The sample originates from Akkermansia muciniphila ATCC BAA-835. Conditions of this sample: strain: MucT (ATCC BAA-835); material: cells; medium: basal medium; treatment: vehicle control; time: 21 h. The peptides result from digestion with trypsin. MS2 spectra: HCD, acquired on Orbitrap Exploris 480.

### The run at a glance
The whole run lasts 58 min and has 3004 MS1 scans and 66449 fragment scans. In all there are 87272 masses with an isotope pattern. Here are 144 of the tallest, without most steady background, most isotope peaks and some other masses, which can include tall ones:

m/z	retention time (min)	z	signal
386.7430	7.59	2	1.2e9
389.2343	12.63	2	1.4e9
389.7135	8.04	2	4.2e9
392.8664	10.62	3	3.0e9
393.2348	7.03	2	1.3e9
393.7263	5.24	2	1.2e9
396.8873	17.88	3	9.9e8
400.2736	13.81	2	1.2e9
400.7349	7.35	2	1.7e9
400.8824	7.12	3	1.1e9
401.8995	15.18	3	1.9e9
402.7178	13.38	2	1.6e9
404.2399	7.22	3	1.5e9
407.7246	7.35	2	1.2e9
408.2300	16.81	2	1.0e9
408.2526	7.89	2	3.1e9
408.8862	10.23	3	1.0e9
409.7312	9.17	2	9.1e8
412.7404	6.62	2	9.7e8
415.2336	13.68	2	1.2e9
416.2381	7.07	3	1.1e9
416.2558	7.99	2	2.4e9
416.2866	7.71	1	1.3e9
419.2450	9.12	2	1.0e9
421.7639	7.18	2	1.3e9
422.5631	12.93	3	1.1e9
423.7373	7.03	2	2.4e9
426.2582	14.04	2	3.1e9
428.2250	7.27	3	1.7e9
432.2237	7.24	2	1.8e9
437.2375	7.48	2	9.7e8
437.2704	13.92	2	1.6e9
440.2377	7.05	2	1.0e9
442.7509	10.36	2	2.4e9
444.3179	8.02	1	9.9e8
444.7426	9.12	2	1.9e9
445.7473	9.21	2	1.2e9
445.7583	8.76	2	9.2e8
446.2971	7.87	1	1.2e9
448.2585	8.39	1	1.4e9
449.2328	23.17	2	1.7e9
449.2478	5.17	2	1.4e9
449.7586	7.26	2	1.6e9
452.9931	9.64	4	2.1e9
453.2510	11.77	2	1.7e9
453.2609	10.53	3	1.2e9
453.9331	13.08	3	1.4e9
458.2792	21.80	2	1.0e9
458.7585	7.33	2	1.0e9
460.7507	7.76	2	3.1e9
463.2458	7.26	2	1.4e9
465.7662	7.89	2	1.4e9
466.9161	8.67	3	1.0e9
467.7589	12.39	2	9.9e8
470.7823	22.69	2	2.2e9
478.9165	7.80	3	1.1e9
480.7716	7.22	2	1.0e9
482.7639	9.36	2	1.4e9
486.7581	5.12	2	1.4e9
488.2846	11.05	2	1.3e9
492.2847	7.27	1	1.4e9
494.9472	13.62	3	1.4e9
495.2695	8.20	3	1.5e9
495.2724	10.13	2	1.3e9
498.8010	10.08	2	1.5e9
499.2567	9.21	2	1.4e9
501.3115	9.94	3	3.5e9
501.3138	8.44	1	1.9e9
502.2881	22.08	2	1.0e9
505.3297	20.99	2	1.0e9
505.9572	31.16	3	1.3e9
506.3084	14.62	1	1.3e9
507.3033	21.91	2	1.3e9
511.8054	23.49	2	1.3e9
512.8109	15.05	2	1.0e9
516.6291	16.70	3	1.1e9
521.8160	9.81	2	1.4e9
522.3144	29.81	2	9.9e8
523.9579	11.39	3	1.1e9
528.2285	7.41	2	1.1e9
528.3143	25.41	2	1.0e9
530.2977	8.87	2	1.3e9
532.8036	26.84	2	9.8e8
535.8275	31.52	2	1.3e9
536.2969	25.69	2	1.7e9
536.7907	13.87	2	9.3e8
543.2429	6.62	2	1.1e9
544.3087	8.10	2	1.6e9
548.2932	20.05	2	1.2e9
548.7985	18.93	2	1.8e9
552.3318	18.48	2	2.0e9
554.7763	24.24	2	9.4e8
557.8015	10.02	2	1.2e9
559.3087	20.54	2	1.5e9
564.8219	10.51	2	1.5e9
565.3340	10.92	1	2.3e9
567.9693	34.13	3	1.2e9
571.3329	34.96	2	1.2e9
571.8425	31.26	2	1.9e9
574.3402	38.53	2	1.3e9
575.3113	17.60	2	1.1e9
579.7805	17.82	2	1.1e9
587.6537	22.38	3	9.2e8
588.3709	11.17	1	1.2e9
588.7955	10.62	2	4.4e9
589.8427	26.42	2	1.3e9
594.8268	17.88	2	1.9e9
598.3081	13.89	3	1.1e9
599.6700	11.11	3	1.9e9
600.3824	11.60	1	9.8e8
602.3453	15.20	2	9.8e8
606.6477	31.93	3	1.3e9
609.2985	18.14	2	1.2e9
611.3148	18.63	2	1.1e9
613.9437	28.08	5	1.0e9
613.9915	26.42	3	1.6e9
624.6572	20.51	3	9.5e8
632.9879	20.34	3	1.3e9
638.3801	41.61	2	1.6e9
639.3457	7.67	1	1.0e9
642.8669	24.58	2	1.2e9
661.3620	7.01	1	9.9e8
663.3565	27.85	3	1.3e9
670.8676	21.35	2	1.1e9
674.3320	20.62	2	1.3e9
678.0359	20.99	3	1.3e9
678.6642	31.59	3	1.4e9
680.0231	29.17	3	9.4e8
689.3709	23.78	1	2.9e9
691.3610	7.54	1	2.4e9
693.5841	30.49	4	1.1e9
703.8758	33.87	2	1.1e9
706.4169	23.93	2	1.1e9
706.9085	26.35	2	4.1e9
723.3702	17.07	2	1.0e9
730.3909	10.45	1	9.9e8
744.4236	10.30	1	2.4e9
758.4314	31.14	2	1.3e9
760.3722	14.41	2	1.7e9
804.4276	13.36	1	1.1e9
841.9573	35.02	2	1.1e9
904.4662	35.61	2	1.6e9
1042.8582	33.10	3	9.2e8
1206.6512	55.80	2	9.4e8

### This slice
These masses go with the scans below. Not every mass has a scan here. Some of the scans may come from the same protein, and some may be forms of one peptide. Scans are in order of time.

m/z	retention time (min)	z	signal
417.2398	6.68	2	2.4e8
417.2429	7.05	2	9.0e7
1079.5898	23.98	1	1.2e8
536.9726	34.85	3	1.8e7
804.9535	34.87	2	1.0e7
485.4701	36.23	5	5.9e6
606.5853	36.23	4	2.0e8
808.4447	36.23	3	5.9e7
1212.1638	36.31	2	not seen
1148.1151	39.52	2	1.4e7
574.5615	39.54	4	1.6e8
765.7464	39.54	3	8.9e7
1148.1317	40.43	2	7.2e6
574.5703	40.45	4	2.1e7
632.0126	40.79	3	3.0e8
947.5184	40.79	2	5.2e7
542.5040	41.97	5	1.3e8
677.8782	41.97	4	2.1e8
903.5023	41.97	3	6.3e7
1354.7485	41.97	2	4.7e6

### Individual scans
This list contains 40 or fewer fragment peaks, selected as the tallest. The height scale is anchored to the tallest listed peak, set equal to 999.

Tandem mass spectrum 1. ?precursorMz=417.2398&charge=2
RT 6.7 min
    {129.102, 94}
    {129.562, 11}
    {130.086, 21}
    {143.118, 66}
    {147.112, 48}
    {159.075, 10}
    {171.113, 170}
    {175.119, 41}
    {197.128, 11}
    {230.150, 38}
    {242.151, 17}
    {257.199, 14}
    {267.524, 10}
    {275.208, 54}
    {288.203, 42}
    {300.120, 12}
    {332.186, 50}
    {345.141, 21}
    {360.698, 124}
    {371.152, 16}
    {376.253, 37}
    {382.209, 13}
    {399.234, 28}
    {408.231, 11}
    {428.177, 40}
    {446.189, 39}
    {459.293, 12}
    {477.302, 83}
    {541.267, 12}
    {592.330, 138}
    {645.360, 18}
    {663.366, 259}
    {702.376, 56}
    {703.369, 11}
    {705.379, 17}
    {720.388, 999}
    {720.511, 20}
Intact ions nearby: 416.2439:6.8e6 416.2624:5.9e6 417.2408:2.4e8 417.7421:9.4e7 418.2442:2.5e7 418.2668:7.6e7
Labelled peaks: y1 +K at 147.112, y2 +K at 275.208, y3 +T at 376.253, y4 +T at 477.302, y5 +D at 592.330, y6 +A at 663.366, y6^2 at 332.186, y7 +G at 720.388, y7^2 at 360.698, b2 +LG at 171.113, b3 +A at 242.151, y1-18 at 129.102, y1-17 at 130.086, y2-18 at 257.199, y4-18 at 459.293, y4-18^2 at 230.150, y6-18 at 645.360, y7-18 at 702.376, b6-18 at 541.267, a2 at 143.118, prec-18^2 at 408.231, GADT internal at 345.141
Possible peptides:
  LGADTTKK - confident

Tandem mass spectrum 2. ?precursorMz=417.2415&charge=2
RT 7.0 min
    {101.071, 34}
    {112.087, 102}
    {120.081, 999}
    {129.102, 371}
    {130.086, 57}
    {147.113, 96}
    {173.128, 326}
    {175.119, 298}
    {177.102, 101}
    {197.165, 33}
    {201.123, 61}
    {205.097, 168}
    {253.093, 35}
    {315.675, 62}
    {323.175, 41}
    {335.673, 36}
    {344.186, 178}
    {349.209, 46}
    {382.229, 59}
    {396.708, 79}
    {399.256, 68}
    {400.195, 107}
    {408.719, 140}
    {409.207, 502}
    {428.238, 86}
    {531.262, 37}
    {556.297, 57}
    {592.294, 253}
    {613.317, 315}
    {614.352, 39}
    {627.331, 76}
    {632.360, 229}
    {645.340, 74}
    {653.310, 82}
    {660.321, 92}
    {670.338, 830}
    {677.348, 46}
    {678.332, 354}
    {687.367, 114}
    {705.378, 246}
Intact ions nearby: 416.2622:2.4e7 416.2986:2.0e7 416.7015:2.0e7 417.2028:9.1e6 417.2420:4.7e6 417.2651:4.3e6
Labelled peaks: y1 +K at 147.113, y3 +TT at 349.209, y6 +GAD at 592.294, y7 +L at 705.378, b7 at 687.367, b7^2 at 344.186, y1-18 at 129.102, y1-17 at 130.086, b7-17 at 670.338, b7-17^2 at 335.673
Possible peptides:
  KLGADTTK - probable

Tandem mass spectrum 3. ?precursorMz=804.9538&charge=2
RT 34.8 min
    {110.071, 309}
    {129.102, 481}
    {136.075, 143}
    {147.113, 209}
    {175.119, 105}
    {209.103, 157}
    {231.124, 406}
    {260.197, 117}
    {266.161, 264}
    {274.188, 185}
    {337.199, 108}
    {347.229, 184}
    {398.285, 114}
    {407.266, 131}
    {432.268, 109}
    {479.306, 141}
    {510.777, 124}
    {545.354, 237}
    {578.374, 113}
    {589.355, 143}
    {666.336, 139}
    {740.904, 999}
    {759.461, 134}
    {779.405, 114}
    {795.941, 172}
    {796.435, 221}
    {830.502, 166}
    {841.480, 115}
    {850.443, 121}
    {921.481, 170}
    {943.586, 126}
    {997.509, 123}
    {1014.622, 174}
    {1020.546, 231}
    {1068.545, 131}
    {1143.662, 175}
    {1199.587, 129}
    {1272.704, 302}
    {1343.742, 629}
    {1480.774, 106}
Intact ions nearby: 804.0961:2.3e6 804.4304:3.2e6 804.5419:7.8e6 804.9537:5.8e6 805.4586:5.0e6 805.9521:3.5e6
Labelled peaks: y1 +K at 147.113, y2 +I at 260.197, y3 +S at 347.229, y5 +LE at 589.355, y7 +AV at 759.461, y8 +A at 830.502, y9 +L at 943.586, y10 +A at 1014.622, y11 +E at 1143.662, y12 +E at 1272.704, y13 +A at 1343.742, y14^2 +H at 740.904, b2 +KH at 266.161, b3 +A at 337.199, b7 at 779.405, b8 +A at 850.443, b9 +A at 921.481, b10 +V at 1020.546, b10^2 at 510.777, y1-18 at 129.102, prec-18^2 at 795.941, prec-17^2 at 796.435, HA internal at 209.103, immonium H at 110.071
Possible peptides:
  KHAEEALAAVLESIK - confident

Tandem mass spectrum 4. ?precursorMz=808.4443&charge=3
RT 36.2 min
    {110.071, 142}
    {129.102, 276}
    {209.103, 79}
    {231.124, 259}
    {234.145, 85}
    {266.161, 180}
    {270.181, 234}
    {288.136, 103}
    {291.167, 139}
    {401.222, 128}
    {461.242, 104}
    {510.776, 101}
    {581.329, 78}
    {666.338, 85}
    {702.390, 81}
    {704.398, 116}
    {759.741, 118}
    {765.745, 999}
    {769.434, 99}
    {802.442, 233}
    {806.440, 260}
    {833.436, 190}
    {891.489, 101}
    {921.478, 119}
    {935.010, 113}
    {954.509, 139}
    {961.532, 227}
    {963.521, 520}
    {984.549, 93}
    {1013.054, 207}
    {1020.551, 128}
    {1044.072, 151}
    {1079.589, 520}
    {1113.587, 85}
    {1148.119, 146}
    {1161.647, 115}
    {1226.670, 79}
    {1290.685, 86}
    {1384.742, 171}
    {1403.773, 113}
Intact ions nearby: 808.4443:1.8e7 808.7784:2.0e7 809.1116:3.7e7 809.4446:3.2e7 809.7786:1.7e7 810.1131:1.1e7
Relative to scan 3, this peptide measures about 814.42 Da heavier. Shared peaks include scan 3's b2, b9, b10 and b10^2. Moved by the same mass, divided by the ion's charge: scan 3's y1 to 961.532 (y9 here), y3 to 1161.647 (y11 here), y5 to 1403.773 (y13 here), y14^2 to 1148.119 (y22^2 here).
Labelled peaks: y3 +SGK at 291.167, y7 at 704.398, y8 +E at 833.436, y9 +K at 961.532, y11 +SI at 1161.647, y11^2 at 581.329, y12 +E at 1290.685, y13 +L at 1403.773, y13^2 at 702.390, y20^2 at 1044.072, y21^2 +A at 1079.589, y22^2 +H at 1148.119, y22^3 at 765.745, b2 +KH at 266.161, b9 at 921.478, b9^2 at 461.242, b10 +V at 1020.551, b10^2 at 510.776, y1-18 at 129.102, prec-18^3 at 802.442, HA internal at 209.103, immonium H at 110.071
Possible peptides:
  KHAEEALAAVLESIKEGVKESGK - confident
Likely also present: IGVMVGSGIGGLGTLESQHATLLSK [z=3] - y2 at 234.145, b3 at 270.181, b4 at 401.222, y9 at 984.549, y10 at 1113.587, y11 at 1226.670, y13 at 1384.742

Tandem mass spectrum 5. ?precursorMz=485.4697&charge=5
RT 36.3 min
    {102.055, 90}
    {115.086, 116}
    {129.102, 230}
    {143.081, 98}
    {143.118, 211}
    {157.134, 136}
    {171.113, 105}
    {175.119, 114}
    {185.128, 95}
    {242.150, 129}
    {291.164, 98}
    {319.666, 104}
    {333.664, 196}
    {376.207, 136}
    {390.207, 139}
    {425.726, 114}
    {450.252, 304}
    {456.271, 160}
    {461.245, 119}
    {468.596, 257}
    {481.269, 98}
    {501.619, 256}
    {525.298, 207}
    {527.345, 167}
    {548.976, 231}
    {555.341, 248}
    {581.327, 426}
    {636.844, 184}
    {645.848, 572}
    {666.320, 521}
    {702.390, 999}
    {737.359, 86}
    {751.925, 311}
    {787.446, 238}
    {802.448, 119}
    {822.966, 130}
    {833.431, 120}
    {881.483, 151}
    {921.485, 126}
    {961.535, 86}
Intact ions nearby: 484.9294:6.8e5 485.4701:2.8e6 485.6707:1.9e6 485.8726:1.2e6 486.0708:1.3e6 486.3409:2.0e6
Same neutral mass as scan 4, at another charge and at about the same time. Recurring here: that scan's b9, b9^2, y3, y8, y9, y11^2 and y13^2.
Labelled peaks: y3 +SGK at 291.164, y8 at 833.431, y9 +K at 961.535, y9^2 at 481.269, y11^2 +SI at 581.327, y12^2 +E at 645.848, y13^2 +L at 702.390, y13^3 at 468.596, y14^2 +V at 751.925, y14^3 at 501.619, y15^2 +A at 787.446, y15^3 at 525.298, y16^2 +A at 822.966, y16^3 at 548.976, b6 at 666.320, b6^2 at 333.664, b7^2 +L at 390.207, b8^2 +A at 425.726, b9 +A at 921.485, b9^2 at 461.245, y1-18 at 129.102, y12-18^2 at 636.844, AA-28 internal at 115.086, AA internal at 143.081, AV-28 internal at 143.118, AL-28 internal at 157.134, AV internal at 171.113, AL internal at 185.128, AAV internal at 242.150, immonium E at 102.055
Possible peptides:
  KHAEEALAAVLESIKEGVKESGK - probable

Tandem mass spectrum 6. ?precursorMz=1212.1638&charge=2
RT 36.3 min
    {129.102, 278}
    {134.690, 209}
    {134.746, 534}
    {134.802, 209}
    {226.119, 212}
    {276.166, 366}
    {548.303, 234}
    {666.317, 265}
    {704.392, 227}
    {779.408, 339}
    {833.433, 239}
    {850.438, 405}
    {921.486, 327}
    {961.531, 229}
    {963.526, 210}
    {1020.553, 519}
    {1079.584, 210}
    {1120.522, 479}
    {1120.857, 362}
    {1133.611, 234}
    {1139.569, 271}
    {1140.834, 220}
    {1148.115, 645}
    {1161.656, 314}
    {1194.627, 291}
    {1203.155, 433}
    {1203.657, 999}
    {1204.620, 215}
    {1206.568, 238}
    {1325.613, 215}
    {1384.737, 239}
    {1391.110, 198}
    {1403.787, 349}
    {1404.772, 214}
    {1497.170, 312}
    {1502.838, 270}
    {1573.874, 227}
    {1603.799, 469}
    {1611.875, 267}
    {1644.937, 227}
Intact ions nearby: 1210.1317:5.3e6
The same neutral mass as scan 5, at another charge and at about the same time. The peaks in common include that scan's b6, b9, y8 and y9.
Labelled peaks: y5 at 548.303, y7 +GV at 704.392, y8 +E at 833.433, y9 +K at 961.531, y11 +SI at 1161.656, y13 +LE at 1403.787, y14 +V at 1502.838, y15 +A at 1573.874, y16 +A at 1644.937, y21^2 at 1079.584, y22^2 +H at 1148.115, b6 at 666.317, b7 +L at 779.408, b8 +A at 850.438, b9 +A at 921.486, b10 +V at 1020.553, b11 +L at 1133.611, y1-18 at 129.102, prec-18^2 at 1203.155, prec-17^2 at 1203.657
Possible peptides:
  KHAEEALAAVLESIKEGVKESGK - confident

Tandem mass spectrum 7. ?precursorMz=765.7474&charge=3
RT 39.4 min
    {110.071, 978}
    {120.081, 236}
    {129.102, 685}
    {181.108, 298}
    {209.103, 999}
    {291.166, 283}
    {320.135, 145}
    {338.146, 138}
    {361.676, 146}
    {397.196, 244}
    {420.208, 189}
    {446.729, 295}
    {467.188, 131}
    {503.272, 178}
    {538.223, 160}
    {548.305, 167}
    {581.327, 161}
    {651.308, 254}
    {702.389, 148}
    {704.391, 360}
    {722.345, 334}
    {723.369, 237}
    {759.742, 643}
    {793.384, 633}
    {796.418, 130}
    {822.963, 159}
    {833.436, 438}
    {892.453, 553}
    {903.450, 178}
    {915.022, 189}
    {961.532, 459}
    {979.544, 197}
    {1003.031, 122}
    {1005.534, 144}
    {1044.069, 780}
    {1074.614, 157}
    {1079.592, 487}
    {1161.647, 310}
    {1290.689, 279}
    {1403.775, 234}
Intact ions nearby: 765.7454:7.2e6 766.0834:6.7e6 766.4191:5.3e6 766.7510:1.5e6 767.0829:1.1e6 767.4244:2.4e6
Relative to scan 4, this peptide measures about 128.09 Da lighter. The peaks in common include that scan's y9, y11, y11^2, y12, y13, y13^2, y20^2 and y21^2. Moved by the same mass, divided by the ion's charge: that scan's b9 to 793.384 (b8 here), b9^2 to 397.196 (b8^2 here), b10 to 892.453 (b9 here), b10^2 to 446.729 (b9^2 here).
Labelled peaks: y3 +SGK at 291.166, y4 +E at 420.208, y5 +K at 548.305, y7 +GV at 704.391, y8 +E at 833.436, y9 +K at 961.532, y10 +I at 1074.614, y11 +S at 1161.647, y11^2 at 581.327, y12 +E at 1290.689, y13 +L at 1403.775, y13^2 at 702.389, y16^2 +AAV at 822.963, y18^2 +AL at 915.022, y19^2 +E at 979.544, y20^2 +E at 1044.069, y21^2 +A at 1079.592, b2 +HA at 209.103, b3 +E at 338.146, b4 +E at 467.188, b5 +A at 538.223, b6 +L at 651.308, b7 +A at 722.345, b7^2 at 361.676, b8 +A at 793.384, b8^2 at 397.196, b9 +V at 892.453, b9^2 at 446.729, b10 +L at 1005.534, b10^2 at 503.272, b15^2 at 796.418, b19^2 at 1003.031, y1-18 at 129.102, b3-18 at 320.135, a2 at 181.108, prec-18^3 at 759.742, immonium H at 110.071
Possible peptides:
  HAEEALAAVLESIKEGVKESGK - confident

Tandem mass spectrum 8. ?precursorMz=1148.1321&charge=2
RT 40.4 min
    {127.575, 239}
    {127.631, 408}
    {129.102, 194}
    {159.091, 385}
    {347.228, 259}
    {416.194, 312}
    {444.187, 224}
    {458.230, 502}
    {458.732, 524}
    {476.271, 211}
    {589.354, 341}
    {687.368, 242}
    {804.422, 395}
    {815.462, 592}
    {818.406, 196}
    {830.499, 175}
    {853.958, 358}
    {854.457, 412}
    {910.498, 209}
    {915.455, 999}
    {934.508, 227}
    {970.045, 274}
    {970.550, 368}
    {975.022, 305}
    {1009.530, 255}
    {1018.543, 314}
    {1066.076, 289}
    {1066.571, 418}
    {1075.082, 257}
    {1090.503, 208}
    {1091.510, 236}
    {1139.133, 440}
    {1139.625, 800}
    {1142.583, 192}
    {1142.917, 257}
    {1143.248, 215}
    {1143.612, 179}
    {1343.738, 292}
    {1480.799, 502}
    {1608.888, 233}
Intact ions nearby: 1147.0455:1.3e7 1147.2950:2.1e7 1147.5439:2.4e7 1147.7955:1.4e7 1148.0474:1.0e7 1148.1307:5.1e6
Against scan 3, this peptide measures about 686.36 Da heavier. Recurring here: that scan's y3, y5, y8 and y13. Shifted by that mass, divided by the ion's charge: scan 3's b10^2 to 853.958 (b17^2 here).
Labelled peaks: y3 +SIK at 347.228, y4 +E at 476.271, y5 +L at 589.354, y8 +AAV at 830.499, y13 at 1343.738, y14 +H at 1480.799, y15 +K at 1608.888, y18^2 +TTK at 970.045, b7 at 687.368, b8 +K at 815.462, b16^2 at 804.422, b17^2 +V at 853.958, b18^2 +L at 910.498, b19^2 +E at 975.022, b20^2 +S at 1018.543, b21^2 +I at 1075.082, y1-18 at 129.102, b9-18 at 934.508, b20-18^2 at 1009.530, b21-18^2 at 1066.076, b21-17^2 at 1066.571, prec-18^2 at 1139.133, prec-17^2 at 1139.625, b17^2+i at 854.457, y18^2+i at 970.550
Possible peptides:
  LGADTTKKHAEEALAAVLESIK - confident

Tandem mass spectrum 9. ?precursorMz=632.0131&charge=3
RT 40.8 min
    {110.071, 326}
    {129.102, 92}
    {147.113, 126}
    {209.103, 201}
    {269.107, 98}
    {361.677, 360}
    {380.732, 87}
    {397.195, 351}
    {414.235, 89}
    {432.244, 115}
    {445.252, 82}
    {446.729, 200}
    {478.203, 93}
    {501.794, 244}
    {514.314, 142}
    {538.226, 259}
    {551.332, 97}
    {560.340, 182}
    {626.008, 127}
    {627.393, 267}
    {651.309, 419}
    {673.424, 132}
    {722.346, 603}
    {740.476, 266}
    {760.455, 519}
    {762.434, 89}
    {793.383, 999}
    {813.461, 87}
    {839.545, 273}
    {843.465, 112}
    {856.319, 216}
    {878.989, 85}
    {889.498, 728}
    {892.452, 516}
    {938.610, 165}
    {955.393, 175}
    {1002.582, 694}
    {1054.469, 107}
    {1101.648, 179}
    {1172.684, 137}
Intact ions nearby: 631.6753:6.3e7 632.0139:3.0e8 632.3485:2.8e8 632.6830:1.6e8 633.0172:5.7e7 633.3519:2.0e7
Relative to scan 7, the neutral mass is about 401.20 Da lighter. Shared peaks include that scan's b5, b6, b7, b7^2, b8, b8^2, b9 and b9^2. Shifted by that mass, divided by the ion's charge: that scan's y8 to 432.244 (y4 here), y9 to 560.340 (y5 here), y10 to 673.424 (y6 here), y11 to 760.455 (y7 here), y11^2 to 380.732 (y7^2 here).
Labelled peaks: y1 +K at 147.113, y4 +EGV at 432.244, y5 +K at 560.340, y6 +I at 673.424, y7 +S at 760.455, y7^2 at 380.732, y8 +E at 889.498, y8^2 at 445.252, y9 +L at 1002.582, y9^2 at 501.794, y10 +V at 1101.648, y10^2 at 551.332, y11 +A at 1172.684, y16^2 at 843.465, y17^2 +A at 878.989, b2 +HA at 209.103, b5 +EEA at 538.226, b6 +L at 651.309, b7 +A at 722.346, b7^2 at 361.677, b8 +A at 793.383, b8^2 at 397.195, b9 +V at 892.452, b9^2 at 446.729, y1-18 at 129.102, y4-18 at 414.235, prec-18^3 at 626.008, immonium H at 110.071
Possible peptides:
  HAEEALAAVLESIKEGVK - confident
Likely also present: HMTPMEEVVVLLNKPR [z=3] - b2 at 269.107, y5 at 627.393, y6 at 740.476, y7 at 839.545, y8 at 938.610, b9 at 1054.469

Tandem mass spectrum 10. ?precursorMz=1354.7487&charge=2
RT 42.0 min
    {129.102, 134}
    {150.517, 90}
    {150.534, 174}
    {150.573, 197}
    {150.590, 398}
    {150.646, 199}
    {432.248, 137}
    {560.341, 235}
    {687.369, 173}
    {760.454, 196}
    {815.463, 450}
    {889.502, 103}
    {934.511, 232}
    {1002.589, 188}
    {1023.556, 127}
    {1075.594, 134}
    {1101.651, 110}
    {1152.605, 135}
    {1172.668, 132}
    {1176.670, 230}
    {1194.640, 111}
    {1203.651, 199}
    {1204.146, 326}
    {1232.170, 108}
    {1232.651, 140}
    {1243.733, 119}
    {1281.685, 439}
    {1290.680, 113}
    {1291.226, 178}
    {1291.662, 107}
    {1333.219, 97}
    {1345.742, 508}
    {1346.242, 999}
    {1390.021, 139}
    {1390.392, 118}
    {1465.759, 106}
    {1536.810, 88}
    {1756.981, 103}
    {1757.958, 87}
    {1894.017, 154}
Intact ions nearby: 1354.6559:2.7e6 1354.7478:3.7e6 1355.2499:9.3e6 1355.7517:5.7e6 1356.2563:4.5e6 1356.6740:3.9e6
Relative to scan 8, this peptide measures about 413.23 Da heavier. Recurring here: that scan's b7 and b8. Moved by the same mass, divided by the ion's charge: scan 8's b21^2 to 1281.685 (b25^2 here), y3 to 760.454 (y7 here), y4 to 889.502 (y8 here), y5 to 1002.589 (y9 here), y8 to 1243.733 (y12 here).
Labelled peaks: y4 at 432.248, y5 +K at 560.341, y7 +SI at 760.454, y8 +E at 889.502, y9 +L at 1002.589, y10 +V at 1101.651, y11 +A at 1172.668, y12 +A at 1243.733, y17 at 1756.981, y18 +H at 1894.017, y20^2 +KK at 1075.594, y22^2 +TT at 1176.670, b7 at 687.369, b8 +K at 815.463, b10 +HA at 1023.556, b11 +E at 1152.605, b14 +EAL at 1465.759, b15 +A at 1536.810, b23^2 at 1203.651, b24^2 +G at 1232.170, b25^2 +V at 1281.685, y1-18 at 129.102, b9-18 at 934.511, b23-18^2 at 1194.640, prec-18^2 at 1345.742, prec-17^2 at 1346.242, b23^2+i at 1204.146
Possible peptides:
  LGADTTKKHAEEALAAVLESIKEGVK - confident

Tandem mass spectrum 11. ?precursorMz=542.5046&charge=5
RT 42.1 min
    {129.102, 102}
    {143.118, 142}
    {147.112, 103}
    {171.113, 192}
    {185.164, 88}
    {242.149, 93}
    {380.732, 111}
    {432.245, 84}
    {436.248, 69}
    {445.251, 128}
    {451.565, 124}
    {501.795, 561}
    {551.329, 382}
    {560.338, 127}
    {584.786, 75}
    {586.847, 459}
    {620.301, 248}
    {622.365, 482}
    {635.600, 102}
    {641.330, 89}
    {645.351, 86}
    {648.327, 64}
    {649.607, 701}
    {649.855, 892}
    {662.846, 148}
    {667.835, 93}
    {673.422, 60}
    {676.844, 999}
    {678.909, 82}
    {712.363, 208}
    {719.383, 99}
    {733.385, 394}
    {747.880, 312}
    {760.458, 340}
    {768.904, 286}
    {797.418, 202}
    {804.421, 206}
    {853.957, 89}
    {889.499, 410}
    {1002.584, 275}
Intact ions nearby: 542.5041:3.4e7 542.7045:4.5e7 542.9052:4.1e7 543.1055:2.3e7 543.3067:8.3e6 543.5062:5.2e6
Same neutral mass as scan 10, in a different charge state and at about the same time. Recurring here: that scan's y4, y5, y7, y8 and y9.
Labelled peaks: y1 +K at 147.112, y4 +EGV at 432.245, y5 +K at 560.338, y6 +I at 673.422, y7 +S at 760.458, y7^2 at 380.732, y8 +E at 889.499, y8^2 at 445.251, y9 +L at 1002.584, y9^2 at 501.795, y10^2 +V at 551.329, y11^2 +A at 586.847, y12^2 +A at 622.365, y13^2 +L at 678.909, b2 +LG at 171.113, b3 +A at 242.149, b12^2 at 641.330, b13^2 +A at 676.844, b13^3 at 451.565, b14^2 +L at 733.385, b15^2 +A at 768.904, b16^2 +A at 804.421, b17^2 +V at 853.957, y1-18 at 129.102, y8-18^2 at 436.248, b13-18^2 at 667.835, a2 at 143.118
Possible peptides:
  LGADTTKKHAEEALAAVLESIKEGVK - confident

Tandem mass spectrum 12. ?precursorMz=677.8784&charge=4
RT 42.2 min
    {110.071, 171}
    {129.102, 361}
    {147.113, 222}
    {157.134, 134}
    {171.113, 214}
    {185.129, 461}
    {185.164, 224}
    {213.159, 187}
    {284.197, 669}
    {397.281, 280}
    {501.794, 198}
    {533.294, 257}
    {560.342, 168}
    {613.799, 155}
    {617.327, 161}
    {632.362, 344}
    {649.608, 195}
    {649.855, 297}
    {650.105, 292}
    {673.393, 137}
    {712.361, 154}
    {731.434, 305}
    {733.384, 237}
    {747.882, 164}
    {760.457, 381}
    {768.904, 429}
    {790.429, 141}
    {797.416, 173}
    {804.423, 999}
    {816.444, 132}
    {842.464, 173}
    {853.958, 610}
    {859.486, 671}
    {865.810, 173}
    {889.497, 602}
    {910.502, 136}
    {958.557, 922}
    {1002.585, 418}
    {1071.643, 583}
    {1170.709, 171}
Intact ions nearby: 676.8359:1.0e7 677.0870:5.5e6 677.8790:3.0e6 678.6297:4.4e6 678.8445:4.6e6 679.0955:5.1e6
Same neutral mass as scan 10, at another charge and at about the same time. Shared peaks include scan 10's y5, y7, y8 and y9.
Labelled peaks: y1 +K at 147.113, y5 at 560.342, y7 +SI at 760.457, y8 +E at 889.497, y9 +L at 1002.585, y9^2 at 501.794, y25^3 at 865.810, y25^4 at 649.608, b2 +LG at 171.113, b14^2 at 733.384, b15^2 +A at 768.904, b16^2 +A at 804.423, b17^2 +V at 853.958, b18^2 +L at 910.502, y1-18 at 129.102, immonium H at 110.071, y25^4+i at 649.855, y25^4+2i at 650.105
Possible peptides:
  LGADTTKKHAEEALAAVLESIKEGVK - probable
Likely also present: LAVIVQVVGSLEK [z=2] - b2 at 185.129, b3 at 284.197, b4 at 397.281, y5 at 533.294, y6 at 632.362, y7 at 731.434, y8 at 859.486, y9 at 958.557, y10 at 1071.643, y11 at 1170.709

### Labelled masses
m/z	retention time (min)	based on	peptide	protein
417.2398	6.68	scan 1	LGADTTKK	Histone family protein DNA-binding protein (B2UNJ4)
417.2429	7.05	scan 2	KLGADTTK	Histone family protein DNA-binding protein (B2UNJ4)
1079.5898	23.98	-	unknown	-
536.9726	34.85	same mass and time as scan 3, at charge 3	KHAEEALAAVLESIK	Histone family protein DNA-binding protein (B2UNJ4)
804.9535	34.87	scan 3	KHAEEALAAVLESIK	Histone family protein DNA-binding protein (B2UNJ4)
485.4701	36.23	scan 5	KHAEEALAAVLESIKEGVKESGK	Histone family protein DNA-binding protein (B2UNJ4)
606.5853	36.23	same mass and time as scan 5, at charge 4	KHAEEALAAVLESIKEGVKESGK	Histone family protein DNA-binding protein (B2UNJ4)
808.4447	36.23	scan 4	KHAEEALAAVLESIKEGVKESGK	Histone family protein DNA-binding protein (B2UNJ4)
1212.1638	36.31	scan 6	KHAEEALAAVLESIKEGVKESGK	Histone family protein DNA-binding protein (B2UNJ4)
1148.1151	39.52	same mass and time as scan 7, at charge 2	HAEEALAAVLESIKEGVKESGK	Histone family protein DNA-binding protein (B2UNJ4)
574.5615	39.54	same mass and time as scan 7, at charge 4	HAEEALAAVLESIKEGVKESGK	Histone family protein DNA-binding protein (B2UNJ4)
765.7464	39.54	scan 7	HAEEALAAVLESIKEGVKESGK	Histone family protein DNA-binding protein (B2UNJ4)
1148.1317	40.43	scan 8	LGADTTKKHAEEALAAVLESIK	Histone family protein DNA-binding protein (B2UNJ4)
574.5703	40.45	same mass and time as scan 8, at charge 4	LGADTTKKHAEEALAAVLESIK	Histone family protein DNA-binding protein (B2UNJ4)
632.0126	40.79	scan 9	HAEEALAAVLESIKEGVK	Histone family protein DNA-binding protein (B2UNJ4)
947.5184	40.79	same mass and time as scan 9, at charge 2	HAEEALAAVLESIKEGVK	Histone family protein DNA-binding protein (B2UNJ4)
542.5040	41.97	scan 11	LGADTTKKHAEEALAAVLESIKEGVK	Histone family protein DNA-binding protein (B2UNJ4)
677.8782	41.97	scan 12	LGADTTKKHAEEALAAVLESIKEGVK	Histone family protein DNA-binding protein (B2UNJ4)
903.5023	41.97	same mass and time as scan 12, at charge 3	LGADTTKKHAEEALAAVLESIKEGVK	Histone family protein DNA-binding protein (B2UNJ4)
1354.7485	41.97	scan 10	LGADTTKKHAEEALAAVLESIKEGVK	Histone family protein DNA-binding protein (B2UNJ4)

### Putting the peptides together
- Scans 1, 2, 3, 4, 5, 6, 7, 8, 9, 10, 11 and 12: 8 peptides of Histone family protein DNA-binding protein (Amuc_1896, B2UNJ4). These scans cover residues 13-43 of its 89 residues.